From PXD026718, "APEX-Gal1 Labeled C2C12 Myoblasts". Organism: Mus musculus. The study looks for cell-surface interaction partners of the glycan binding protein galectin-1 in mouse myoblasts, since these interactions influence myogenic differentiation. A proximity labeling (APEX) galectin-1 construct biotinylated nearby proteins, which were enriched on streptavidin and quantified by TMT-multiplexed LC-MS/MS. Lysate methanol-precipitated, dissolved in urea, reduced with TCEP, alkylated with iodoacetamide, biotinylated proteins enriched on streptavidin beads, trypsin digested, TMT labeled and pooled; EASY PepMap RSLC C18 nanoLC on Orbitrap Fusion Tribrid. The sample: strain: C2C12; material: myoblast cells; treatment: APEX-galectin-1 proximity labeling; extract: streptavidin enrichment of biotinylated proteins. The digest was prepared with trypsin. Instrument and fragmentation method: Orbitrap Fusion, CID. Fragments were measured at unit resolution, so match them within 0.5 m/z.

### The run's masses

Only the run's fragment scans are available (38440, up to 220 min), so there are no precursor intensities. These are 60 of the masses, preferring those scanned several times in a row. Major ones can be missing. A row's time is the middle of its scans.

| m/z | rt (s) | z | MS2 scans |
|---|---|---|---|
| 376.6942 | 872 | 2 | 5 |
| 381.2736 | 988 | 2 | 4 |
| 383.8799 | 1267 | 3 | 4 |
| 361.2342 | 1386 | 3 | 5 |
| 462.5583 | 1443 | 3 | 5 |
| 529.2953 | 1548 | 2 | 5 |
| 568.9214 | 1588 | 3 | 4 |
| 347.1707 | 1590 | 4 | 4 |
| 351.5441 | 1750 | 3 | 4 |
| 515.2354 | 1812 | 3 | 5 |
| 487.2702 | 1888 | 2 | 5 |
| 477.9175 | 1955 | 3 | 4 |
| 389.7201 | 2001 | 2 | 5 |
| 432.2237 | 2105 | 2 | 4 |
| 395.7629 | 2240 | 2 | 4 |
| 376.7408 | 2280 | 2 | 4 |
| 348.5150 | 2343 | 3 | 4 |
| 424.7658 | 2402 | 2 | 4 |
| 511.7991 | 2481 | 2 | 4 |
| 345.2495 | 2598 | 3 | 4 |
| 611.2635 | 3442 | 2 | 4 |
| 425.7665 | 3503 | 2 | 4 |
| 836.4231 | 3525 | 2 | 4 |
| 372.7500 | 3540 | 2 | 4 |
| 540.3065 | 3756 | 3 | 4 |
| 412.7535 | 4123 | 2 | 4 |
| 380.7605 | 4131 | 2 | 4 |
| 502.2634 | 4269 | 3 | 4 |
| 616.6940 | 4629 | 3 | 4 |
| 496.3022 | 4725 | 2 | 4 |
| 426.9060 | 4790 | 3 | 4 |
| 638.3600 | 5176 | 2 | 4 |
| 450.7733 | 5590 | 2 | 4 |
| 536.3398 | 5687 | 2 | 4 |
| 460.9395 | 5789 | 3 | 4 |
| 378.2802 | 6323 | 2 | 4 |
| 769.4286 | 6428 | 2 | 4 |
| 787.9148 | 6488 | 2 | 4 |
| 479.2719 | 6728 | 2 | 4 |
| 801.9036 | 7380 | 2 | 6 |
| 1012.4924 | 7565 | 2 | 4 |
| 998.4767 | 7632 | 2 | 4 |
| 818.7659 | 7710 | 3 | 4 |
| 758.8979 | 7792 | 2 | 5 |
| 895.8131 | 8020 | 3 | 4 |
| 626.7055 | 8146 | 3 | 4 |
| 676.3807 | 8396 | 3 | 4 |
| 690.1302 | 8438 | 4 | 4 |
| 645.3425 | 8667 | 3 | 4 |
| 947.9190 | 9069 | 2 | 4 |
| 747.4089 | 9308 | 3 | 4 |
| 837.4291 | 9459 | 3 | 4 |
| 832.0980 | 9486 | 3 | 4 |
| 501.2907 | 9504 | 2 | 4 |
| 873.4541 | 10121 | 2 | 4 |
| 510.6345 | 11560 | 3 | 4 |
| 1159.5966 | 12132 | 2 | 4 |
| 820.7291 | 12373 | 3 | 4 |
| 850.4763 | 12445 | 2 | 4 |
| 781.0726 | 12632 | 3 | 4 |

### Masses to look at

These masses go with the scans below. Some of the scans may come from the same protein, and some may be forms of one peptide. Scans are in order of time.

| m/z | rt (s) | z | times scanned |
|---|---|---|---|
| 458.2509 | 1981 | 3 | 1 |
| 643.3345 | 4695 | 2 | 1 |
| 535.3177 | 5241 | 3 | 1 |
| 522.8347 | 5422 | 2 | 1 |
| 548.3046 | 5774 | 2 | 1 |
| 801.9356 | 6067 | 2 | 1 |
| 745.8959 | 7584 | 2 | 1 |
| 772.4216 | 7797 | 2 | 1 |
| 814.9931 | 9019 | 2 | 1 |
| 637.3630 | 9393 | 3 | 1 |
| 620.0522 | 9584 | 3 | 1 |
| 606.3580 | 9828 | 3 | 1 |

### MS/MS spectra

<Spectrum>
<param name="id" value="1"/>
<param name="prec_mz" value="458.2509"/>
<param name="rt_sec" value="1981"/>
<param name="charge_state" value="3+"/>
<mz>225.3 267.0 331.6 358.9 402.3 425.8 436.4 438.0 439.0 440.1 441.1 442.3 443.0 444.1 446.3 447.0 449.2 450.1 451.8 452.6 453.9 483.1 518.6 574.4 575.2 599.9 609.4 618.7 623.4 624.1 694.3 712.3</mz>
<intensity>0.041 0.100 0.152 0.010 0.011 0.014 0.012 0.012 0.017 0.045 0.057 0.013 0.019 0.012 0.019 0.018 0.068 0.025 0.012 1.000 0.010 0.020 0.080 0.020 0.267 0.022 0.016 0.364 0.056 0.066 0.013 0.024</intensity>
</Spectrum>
Shortlist:
1. HSLASTDEK[+229.1629]R (0.99)
From: Prolow-density lipoprotein receptor-related protein 1 (Lrp1, Q91ZX7)
Interpreted peaks: 267.0: y2²⁺; 331.6: y3²⁺; 483.1: y6²⁺; 518.6: y7²⁺; 575.2: y8²⁺; 618.7: y9²⁺; 225.3: b2; 712.3: b7; 599.9: b9²⁺; 452.6: p-H2O³⁺

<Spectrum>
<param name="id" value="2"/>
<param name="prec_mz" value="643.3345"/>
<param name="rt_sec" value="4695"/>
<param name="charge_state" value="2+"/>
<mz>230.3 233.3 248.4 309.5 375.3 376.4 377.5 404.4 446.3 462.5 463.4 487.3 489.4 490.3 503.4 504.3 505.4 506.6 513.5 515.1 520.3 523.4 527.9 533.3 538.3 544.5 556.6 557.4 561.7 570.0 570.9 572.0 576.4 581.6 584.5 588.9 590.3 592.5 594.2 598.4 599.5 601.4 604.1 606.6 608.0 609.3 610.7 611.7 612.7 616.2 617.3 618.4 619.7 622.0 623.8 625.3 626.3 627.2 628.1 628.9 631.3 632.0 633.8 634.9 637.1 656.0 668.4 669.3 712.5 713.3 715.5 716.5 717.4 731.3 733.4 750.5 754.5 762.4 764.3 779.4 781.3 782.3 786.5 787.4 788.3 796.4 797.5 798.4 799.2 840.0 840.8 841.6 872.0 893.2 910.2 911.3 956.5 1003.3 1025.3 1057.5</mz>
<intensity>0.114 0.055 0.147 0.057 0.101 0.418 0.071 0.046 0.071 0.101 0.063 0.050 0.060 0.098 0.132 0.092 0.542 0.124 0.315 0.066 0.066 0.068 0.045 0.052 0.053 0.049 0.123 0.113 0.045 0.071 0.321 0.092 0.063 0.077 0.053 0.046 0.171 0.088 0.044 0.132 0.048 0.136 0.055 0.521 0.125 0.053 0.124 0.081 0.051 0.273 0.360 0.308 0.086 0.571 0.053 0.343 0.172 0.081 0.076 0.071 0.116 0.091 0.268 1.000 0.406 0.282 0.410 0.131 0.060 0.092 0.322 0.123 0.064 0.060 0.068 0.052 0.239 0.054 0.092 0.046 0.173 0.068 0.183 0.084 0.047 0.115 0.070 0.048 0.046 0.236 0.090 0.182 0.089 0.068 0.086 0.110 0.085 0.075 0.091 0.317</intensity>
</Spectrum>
Shortlist:
1. FINDQYEK[+229.1629] (0.99)
From: Isoform 3 of Septin-9 (Septin9, Q80UG5-3) (or a close relative)
Interpreted peaks: 376.4: y1; 505.4: y2; 668.4: y3; 796.4: y4; 911.3: y5; 513.5: y6²⁺; 375.3: b3; 490.3: b4; 781.3: b6; 487.3: y2-H2O; 601.4: b5-NH3; 233.3: a2; 377.5: y1 iso1; 506.6: y2 iso1; 669.3: y3 iso1; 782.3: b6 iso1; 797.5: y4 iso1

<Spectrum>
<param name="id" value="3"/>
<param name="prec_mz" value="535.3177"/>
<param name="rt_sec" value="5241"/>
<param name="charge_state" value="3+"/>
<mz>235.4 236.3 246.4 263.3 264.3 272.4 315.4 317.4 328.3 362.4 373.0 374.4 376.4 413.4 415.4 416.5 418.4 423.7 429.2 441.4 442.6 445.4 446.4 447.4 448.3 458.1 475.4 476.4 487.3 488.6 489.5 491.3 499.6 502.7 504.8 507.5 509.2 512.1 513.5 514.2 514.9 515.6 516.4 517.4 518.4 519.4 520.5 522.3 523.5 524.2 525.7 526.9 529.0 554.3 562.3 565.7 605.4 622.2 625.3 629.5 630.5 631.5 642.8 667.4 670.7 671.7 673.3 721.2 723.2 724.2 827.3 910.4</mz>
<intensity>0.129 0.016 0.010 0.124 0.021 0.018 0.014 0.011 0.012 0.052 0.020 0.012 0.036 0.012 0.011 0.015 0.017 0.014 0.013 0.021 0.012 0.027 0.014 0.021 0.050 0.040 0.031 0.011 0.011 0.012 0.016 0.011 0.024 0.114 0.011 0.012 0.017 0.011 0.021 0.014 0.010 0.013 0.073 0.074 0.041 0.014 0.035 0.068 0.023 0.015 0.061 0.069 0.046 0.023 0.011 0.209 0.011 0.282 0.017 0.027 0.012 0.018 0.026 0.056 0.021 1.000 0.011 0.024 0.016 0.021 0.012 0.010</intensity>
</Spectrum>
Shortlist:
1. YVVISQGLDK[+229.1629]PR (0.99)
From: Prolow-density lipoprotein receptor-related protein 1 (Lrp1, Q91ZX7)
Interpreted peaks: 629.5: y3; 458.1: y6²⁺; 565.7: y8²⁺; 622.2: y9²⁺; 671.7: y10²⁺; 721.2: y11²⁺; 263.3: b2; 362.4: b3; 475.4: b4; 235.4: a2; 476.4: b4 iso1; 630.5: y3 iso1

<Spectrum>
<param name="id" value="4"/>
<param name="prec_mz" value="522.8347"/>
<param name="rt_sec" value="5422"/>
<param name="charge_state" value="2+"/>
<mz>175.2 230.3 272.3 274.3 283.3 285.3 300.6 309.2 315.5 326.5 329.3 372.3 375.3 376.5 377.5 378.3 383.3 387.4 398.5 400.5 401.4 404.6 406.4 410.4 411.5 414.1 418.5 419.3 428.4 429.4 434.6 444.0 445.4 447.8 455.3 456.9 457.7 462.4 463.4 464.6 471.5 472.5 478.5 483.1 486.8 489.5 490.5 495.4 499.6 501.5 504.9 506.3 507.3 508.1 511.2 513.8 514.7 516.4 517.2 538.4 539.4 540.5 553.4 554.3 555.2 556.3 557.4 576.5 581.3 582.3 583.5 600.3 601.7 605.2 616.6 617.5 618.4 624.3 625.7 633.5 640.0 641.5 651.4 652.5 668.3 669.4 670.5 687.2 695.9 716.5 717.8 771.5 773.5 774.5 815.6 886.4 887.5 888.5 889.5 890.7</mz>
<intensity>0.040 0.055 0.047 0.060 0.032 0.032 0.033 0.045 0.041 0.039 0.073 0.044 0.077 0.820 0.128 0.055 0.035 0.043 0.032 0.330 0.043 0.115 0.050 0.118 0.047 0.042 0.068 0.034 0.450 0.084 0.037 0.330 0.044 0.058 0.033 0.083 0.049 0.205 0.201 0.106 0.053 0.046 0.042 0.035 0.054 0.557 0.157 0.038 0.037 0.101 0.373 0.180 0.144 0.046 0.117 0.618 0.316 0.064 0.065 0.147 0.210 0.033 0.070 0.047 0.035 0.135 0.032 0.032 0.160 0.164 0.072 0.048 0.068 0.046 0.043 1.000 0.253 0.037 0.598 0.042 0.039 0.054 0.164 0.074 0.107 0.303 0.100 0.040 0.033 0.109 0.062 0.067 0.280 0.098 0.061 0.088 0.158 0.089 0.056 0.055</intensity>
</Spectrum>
Shortlist:
1. TGIGVQLK[+229.1629] (0.99)
From: Prolow-density lipoprotein receptor-related protein 1 (Lrp1, Q91ZX7)
Interpreted peaks: 376.5: y1; 489.5: y2; 617.5: y3; 716.5: y4; 773.5: y5; 444.0: y6²⁺; 272.3: b3; 329.3: b4; 428.4: b5; 556.3: b6; 669.4: b7; 410.4: b5-H2O; 538.4: b6-H2O; 539.4: b6-NH3; 651.4: b7-H2O; 513.8: p-H2O²⁺; 377.5: y1 iso1; 429.4: b5 iso1; 490.5: y2 iso1; 540.5: b6-NH3 iso1; 557.4: b6 iso1; 618.4: y3 iso1; 670.5: b7 iso1; 774.5: y5 iso1

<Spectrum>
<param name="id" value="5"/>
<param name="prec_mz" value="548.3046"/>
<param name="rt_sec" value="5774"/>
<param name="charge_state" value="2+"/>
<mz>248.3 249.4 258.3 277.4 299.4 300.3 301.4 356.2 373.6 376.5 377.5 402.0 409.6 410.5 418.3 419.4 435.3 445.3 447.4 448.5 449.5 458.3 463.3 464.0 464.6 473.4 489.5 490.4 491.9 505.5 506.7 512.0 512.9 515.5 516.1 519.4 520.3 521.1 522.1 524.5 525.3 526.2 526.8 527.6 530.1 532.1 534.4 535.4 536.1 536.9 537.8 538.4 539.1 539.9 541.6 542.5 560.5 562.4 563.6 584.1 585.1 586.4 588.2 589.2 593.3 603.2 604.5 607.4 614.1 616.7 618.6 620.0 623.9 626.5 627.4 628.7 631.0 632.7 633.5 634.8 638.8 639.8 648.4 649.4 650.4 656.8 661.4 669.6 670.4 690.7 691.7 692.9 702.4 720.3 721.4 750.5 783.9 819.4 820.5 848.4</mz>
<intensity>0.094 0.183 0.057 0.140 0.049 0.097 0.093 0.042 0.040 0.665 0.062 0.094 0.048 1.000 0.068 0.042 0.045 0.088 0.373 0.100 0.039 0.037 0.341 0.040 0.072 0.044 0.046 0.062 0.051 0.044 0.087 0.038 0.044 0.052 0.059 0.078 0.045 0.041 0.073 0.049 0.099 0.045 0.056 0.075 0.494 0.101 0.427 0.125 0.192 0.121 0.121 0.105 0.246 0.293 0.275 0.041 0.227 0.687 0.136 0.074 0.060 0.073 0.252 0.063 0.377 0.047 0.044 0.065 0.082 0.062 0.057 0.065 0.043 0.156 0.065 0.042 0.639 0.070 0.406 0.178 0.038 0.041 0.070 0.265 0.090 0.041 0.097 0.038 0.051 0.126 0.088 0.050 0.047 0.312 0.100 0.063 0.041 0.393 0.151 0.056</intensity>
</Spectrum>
Shortlist:
1. LYWADAK[+229.1629] (0.99)
From: Prolow-density lipoprotein receptor-related protein 1 (Lrp1, Q91ZX7) (or a close relative)
Interpreted peaks: 376.5: y1; 447.4: y2; 562.4: y3; 633.5: y4; 819.4: y5; 410.5: y5²⁺; 277.4: b2; 463.3: b3; 534.4: b4; 649.4: b5; 720.3: b6; 445.3: b3-H2O; 702.4: b6-H2O; 435.3: a3; 377.5: y1 iso1; 448.5: y2 iso1; 535.4: b4 iso1; 563.6: y3 iso1; 650.4: b5 iso1; 721.4: b6 iso1; 820.5: y5 iso1

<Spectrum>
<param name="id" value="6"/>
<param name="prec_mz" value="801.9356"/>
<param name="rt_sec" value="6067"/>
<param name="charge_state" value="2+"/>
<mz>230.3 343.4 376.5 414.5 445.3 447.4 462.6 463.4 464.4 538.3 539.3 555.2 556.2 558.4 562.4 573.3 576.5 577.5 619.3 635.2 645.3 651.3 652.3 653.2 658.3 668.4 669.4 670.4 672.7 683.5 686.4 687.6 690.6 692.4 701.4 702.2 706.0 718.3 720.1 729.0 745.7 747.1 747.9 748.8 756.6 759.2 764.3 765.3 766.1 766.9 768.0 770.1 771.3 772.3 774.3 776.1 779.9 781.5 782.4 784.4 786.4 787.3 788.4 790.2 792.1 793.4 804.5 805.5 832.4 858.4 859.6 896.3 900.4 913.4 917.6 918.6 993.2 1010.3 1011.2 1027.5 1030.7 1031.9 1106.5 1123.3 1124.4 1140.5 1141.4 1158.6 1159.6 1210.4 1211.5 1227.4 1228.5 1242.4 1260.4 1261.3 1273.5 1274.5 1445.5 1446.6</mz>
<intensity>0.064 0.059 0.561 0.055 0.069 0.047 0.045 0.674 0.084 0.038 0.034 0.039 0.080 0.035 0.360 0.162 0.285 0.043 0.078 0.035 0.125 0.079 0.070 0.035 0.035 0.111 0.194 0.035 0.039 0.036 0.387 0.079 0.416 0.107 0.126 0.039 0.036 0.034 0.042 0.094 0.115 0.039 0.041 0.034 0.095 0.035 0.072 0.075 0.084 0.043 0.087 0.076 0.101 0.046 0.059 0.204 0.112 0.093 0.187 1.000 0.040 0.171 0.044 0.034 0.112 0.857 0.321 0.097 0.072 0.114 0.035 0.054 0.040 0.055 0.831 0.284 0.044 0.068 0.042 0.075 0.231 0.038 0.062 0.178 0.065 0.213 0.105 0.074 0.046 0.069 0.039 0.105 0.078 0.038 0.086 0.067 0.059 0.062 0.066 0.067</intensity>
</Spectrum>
Shortlist:
1. SNQDQILNNLSK[+229.1629] (0.99)
From: Procollagen C-endopeptidase enhancer 1 (Pcolce, Q61398)
Interpreted peaks: 376.5: y1; 463.4: y2; 576.5: y3; 690.6: y4; 804.5: y5; 917.6: y6; 1030.7: y7; 701.4: y10²⁺; 573.3: b5; 686.4: b6; 1027.5: b9; 558.4: y3-H2O; 692.4: y10-H2O²⁺; 555.2: b5-H2O; 556.2: b5-NH3; 668.4: b6-H2O; 669.4: b6-NH3; 781.5: b7-H2O; 782.4: b7-NH3; 793.4: p-H2O²⁺; 464.4: y2 iso1; 577.5: y3 iso1; 670.4: b6-NH3 iso1; 687.6: b6 iso1; 805.5: y5 iso1; 918.6: y6 iso1

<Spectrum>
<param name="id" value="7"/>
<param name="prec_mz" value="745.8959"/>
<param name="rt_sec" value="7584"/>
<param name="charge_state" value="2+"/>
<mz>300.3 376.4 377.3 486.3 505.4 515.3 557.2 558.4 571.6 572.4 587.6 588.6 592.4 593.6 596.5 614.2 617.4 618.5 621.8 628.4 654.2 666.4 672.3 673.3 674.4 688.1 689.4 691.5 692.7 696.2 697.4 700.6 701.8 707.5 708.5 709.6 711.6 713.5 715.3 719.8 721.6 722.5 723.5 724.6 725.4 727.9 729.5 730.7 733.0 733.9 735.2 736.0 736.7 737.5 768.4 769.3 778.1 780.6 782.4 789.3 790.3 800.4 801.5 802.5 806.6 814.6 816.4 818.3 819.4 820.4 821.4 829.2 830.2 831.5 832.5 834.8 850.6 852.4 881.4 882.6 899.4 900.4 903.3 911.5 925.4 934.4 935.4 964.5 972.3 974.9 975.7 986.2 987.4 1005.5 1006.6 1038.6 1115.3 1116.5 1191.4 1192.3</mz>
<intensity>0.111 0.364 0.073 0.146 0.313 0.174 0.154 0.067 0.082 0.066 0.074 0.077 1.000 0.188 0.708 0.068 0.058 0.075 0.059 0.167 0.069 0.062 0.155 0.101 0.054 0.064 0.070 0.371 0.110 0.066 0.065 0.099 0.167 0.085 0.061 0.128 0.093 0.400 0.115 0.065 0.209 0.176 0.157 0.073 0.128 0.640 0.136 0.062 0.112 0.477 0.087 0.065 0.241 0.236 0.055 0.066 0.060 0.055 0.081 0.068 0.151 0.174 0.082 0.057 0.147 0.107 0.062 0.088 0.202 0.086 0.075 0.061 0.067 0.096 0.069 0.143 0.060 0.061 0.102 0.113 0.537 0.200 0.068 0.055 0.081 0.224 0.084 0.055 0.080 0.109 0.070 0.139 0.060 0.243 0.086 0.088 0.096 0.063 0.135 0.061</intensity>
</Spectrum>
Shortlist:
1. LWWADQVSEK[+229.1629] (0.99)
From: Prolow-density lipoprotein receptor-related protein 1 (Lrp1, Q91ZX7)
Interpreted peaks: 376.4: y1; 505.4: y2; 592.4: y3; 691.5: y4; 819.4: y5; 934.4: y6; 1005.5: y7; 596.5: y8²⁺; 689.4: y9²⁺; 300.3: b2; 486.3: b3; 557.2: b4; 672.3: b5; 800.4: b6; 899.4: b7; 654.2: b5-H2O; 782.4: b6-H2O; 881.4: b7-H2O; 377.3: y1 iso1; 558.4: b4 iso1; 801.5: b6 iso1; 820.4: y5 iso1; 900.4: b7 iso1; 935.4: y6 iso1; 1006.6: y7 iso1

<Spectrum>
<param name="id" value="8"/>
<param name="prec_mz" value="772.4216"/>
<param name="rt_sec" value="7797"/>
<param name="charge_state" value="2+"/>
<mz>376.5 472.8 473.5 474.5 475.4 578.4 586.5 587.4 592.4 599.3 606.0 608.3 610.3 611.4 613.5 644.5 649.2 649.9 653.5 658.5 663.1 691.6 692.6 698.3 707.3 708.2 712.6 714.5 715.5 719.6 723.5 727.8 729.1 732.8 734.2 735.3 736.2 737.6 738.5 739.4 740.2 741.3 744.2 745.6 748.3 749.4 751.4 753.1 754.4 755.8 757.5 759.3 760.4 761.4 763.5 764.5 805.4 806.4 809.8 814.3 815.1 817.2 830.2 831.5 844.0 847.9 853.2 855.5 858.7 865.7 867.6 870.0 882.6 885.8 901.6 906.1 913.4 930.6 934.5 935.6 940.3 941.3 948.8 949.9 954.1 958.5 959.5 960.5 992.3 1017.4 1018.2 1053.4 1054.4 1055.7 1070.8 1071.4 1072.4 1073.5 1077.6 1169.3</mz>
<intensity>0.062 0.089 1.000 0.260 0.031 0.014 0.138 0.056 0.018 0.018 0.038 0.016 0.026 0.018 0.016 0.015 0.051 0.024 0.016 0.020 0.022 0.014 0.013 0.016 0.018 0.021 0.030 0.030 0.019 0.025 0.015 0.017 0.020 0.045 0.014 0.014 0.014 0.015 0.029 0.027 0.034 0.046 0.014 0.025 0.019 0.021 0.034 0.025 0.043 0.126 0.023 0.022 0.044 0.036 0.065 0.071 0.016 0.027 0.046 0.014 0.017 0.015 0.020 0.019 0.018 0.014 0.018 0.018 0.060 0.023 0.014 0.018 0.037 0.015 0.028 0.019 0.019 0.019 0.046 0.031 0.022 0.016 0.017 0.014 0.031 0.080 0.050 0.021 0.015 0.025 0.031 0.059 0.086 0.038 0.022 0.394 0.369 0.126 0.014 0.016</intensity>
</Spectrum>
Shortlist:
1. VFFTDYGQIPK[+229.1629] (0.99)
From: Prolow-density lipoprotein receptor-related protein 1 (Lrp1, Q91ZX7)
Interpreted peaks: 473.5: y2; 586.5: y3; 714.5: y4; 934.5: y6; 610.3: b5; 958.5: b8; 1071.4: b9; 1054.4: b9-NH3; 474.5: y2 iso1; 587.4: y3 iso1; 935.6: y6 iso1; 959.5: b8 iso1

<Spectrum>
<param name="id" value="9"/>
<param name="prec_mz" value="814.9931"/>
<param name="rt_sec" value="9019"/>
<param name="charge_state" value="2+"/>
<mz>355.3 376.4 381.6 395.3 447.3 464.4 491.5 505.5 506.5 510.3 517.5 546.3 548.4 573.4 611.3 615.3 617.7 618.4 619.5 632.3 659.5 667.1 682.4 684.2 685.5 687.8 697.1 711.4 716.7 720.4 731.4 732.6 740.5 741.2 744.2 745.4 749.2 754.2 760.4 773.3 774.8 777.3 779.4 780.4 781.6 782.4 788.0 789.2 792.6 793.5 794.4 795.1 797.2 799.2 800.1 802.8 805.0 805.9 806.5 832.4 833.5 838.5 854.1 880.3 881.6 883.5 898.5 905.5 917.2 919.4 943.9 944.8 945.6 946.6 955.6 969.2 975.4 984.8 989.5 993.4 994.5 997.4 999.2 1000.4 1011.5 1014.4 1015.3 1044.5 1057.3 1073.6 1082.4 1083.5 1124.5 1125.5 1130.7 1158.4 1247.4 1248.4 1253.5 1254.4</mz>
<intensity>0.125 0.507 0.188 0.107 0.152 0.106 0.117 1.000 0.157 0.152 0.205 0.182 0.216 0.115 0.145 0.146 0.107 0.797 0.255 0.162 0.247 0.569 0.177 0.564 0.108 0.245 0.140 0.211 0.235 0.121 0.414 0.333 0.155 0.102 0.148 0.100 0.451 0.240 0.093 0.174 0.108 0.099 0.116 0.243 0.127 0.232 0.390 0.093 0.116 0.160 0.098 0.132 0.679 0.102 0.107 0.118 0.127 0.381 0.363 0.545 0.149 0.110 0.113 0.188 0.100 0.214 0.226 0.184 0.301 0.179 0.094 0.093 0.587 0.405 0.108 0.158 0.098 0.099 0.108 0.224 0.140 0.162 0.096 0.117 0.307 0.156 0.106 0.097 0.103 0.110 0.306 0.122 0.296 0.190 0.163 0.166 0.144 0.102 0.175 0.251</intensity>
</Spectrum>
Shortlist:
1. AALSGANVLTLIEK[+229.1629] (0.99)
From: Prolow-density lipoprotein receptor-related protein 1 (Lrp1, Q91ZX7)
Interpreted peaks: 376.4: y1; 505.5: y2; 618.4: y3; 731.4: y4; 832.4: y5; 945.6: y6; 1044.5: y7; 684.2: b8; 797.2: b9; 898.5: b10; 1011.5: b11; 880.3: b10-H2O; 993.4: b11-H2O; 779.4: b9-H2O or y13²⁺; 805.9: p-H2O²⁺; 506.5: y2 iso1; 619.5: y3 iso1; 833.5: y5 iso1; 946.6: y6 iso1

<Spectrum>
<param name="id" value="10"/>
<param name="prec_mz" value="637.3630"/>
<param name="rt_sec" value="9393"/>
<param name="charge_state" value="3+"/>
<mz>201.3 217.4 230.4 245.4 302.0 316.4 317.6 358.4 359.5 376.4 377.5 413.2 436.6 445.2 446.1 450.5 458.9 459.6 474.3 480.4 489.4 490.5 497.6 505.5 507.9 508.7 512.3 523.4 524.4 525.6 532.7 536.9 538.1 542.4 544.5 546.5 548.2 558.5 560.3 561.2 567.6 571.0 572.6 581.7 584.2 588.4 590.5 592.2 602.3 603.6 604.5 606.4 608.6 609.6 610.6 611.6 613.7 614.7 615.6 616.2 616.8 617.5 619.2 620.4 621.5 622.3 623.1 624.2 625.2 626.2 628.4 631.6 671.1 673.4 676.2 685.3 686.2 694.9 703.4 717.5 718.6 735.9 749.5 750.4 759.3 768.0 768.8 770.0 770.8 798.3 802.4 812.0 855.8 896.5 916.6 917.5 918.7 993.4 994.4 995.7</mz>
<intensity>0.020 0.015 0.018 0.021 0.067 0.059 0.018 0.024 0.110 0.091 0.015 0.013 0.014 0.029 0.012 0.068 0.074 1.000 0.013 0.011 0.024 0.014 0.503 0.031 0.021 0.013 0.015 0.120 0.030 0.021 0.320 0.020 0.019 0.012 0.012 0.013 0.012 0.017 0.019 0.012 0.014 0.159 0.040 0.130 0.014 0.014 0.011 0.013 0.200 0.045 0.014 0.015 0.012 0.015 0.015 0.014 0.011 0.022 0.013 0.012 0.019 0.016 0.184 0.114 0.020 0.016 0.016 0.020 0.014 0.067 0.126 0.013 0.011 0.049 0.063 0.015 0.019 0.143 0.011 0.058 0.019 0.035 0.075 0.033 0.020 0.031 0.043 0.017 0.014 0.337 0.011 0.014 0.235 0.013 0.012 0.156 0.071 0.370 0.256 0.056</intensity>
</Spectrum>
Shortlist:
1. SLDPFK[+229.1629]PFIIFSNR (0.99)
From: Prolow-density lipoprotein receptor-related protein 1 (Lrp1, Q91ZX7)
Interpreted peaks: 376.4: y3; 523.4: y4; 993.4: y8; 497.6: y8²⁺; 676.2: y9²⁺; 798.3: y11²⁺; 532.7: y11³⁺; 855.8: y12²⁺; 571.0: y12³⁺; 201.3: b2; 917.5: b6; 459.6: b6²⁺; 507.9: b7²⁺; 581.7: b8²⁺; 694.9: b10²⁺; 768.0: b11²⁺; 619.2: y5-NH3; 377.5: y3 iso1; 524.4: y4 iso1; 918.7: b6 iso1; 994.4: y8 iso1

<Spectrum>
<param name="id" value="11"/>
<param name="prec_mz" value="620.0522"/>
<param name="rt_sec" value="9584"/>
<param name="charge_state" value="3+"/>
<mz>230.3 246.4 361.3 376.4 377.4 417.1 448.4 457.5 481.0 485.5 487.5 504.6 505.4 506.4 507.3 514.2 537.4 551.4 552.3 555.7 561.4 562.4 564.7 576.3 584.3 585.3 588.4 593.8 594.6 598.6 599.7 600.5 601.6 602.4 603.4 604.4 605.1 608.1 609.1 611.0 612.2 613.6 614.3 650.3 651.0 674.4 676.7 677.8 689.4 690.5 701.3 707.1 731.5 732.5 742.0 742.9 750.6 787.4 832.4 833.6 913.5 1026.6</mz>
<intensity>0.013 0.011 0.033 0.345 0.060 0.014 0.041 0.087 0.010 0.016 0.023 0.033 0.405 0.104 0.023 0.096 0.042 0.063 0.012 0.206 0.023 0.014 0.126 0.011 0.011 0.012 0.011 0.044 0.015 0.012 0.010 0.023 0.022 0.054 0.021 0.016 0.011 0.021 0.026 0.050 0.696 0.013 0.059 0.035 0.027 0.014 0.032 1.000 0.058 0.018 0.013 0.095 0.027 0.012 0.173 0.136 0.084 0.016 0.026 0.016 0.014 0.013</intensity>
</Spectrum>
Relative to scan 9, the neutral mass is about 229.16 Da heavier. Recurring here: scan 9's y1, y2, y4 and y5.
Shortlist:
1. [+229.1629]-AALSGANVLTLIEK[+229.1629] (0.90)
From: Prolow-density lipoprotein receptor-related protein 1 (Lrp1, Q91ZX7)
Interpreted peaks: 376.4: y1; 505.4: y2; 731.5: y4; 832.4: y5; 564.7: b10²⁺; 677.8: b12²⁺; 742.0: b13²⁺; 600.5: y3-H2O; 448.4: b8-H2O²⁺; 612.2: b11-H2O²⁺; 457.5: b8²⁺ or a3; 514.2: b9²⁺ or y7-H2O²⁺; 555.7: b10-H2O²⁺ or b10-NH3²⁺; 614.3: p-H2O³⁺; 377.4: y1 iso1; 506.4: y2 iso1; 732.5: y4 iso1; 833.6: y5 iso1

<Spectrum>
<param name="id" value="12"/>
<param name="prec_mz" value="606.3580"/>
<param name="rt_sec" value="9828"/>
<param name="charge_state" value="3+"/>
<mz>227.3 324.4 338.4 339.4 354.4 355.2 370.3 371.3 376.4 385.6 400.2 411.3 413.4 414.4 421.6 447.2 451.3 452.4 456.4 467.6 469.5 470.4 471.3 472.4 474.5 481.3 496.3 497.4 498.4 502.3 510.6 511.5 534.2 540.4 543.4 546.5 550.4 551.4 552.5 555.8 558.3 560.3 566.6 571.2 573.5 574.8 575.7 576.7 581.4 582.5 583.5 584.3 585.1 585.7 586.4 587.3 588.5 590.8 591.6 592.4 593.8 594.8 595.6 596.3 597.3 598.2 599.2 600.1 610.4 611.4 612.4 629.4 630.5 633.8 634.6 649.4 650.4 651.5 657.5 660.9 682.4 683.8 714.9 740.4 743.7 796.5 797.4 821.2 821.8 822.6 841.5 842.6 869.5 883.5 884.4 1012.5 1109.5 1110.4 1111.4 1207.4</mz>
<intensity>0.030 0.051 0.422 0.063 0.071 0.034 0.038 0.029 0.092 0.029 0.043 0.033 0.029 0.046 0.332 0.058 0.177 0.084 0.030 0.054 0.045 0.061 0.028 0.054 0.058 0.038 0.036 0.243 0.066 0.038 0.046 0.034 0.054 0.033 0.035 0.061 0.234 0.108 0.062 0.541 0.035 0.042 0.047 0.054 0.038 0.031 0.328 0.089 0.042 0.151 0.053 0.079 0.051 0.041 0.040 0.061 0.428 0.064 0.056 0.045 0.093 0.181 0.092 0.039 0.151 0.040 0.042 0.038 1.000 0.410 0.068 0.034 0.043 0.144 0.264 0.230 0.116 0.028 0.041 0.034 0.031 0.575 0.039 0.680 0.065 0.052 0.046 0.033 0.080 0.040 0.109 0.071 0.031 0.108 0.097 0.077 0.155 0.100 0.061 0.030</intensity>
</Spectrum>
Shortlist:
1. [+229.1629]-GPILPPESFVVLYR with an M+1 precursor (0.99)
From: Procollagen C-endopeptidase enhancer 1 (Pcolce, Q61398)
Interpreted peaks: 338.4: y2; 451.3: y3; 550.4: y4; 649.4: y5; 796.5: y6; 883.5: y7; 1012.5: y8; 497.4: b3; 610.4: b4; 633.8: b10²⁺; 683.8: b11²⁺; 740.4: b12²⁺; 594.8: y10-H2O²⁺; 575.7: b9-H2O²⁺; 469.5: a3; 582.5: a4; 498.4: b3 iso1; 551.4: y4 iso1; 611.4: b4 iso1; 650.4: y5 iso1

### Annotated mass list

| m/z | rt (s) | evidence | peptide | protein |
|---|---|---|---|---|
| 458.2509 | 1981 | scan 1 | HSLASTDEK[+229.1629]R | Lrp1 |
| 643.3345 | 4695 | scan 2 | FINDQYEK[+229.1629] | Septin9 (or a close relative) |
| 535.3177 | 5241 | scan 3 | YVVISQGLDK[+229.1629]PR | Lrp1 |
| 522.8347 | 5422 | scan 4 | TGIGVQLK[+229.1629] | Lrp1 |
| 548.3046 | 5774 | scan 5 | LYWADAK[+229.1629] | Lrp1 (or a close relative) |
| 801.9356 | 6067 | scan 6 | SNQDQILNNLSK[+229.1629] | Pcolce |
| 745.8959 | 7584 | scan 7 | LWWADQVSEK[+229.1629] | Lrp1 |
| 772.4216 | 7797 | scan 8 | VFFTDYGQIPK[+229.1629] | Lrp1 |
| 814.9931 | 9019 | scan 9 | AALSGANVLTLIEK[+229.1629] | Lrp1 |
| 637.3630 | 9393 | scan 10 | SLDPFK[+229.1629]PFIIFSNR | Lrp1 |
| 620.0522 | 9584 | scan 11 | [+229.1629]-AALSGANVLTLIEK[+229.1629] | Lrp1 |
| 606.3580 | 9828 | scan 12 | [+229.1629]-GPILPPESFVVLYR with an M+1 precursor | Pcolce |

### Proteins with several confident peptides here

- Scans 1, 3, 4, 5, 7, 8, 9, 10 and 11: 8 peptides of Prolow-density lipoprotein receptor-related protein 1 (Lrp1, Q91ZX7). These scans cover residues 338-348, 1264-1277, 1800-1809, 2001-2012, 2137-2144, 2362-2375, 4060-4066 and 4520-4529 of its 4545 residues. 1 of the peptides could also come from a close relative.
- Scans 6 and 12: 2 peptides of Procollagen C-endopeptidase enhancer 1 (Pcolce, Q61398). These scans cover residues 432-457 of its 468 residues.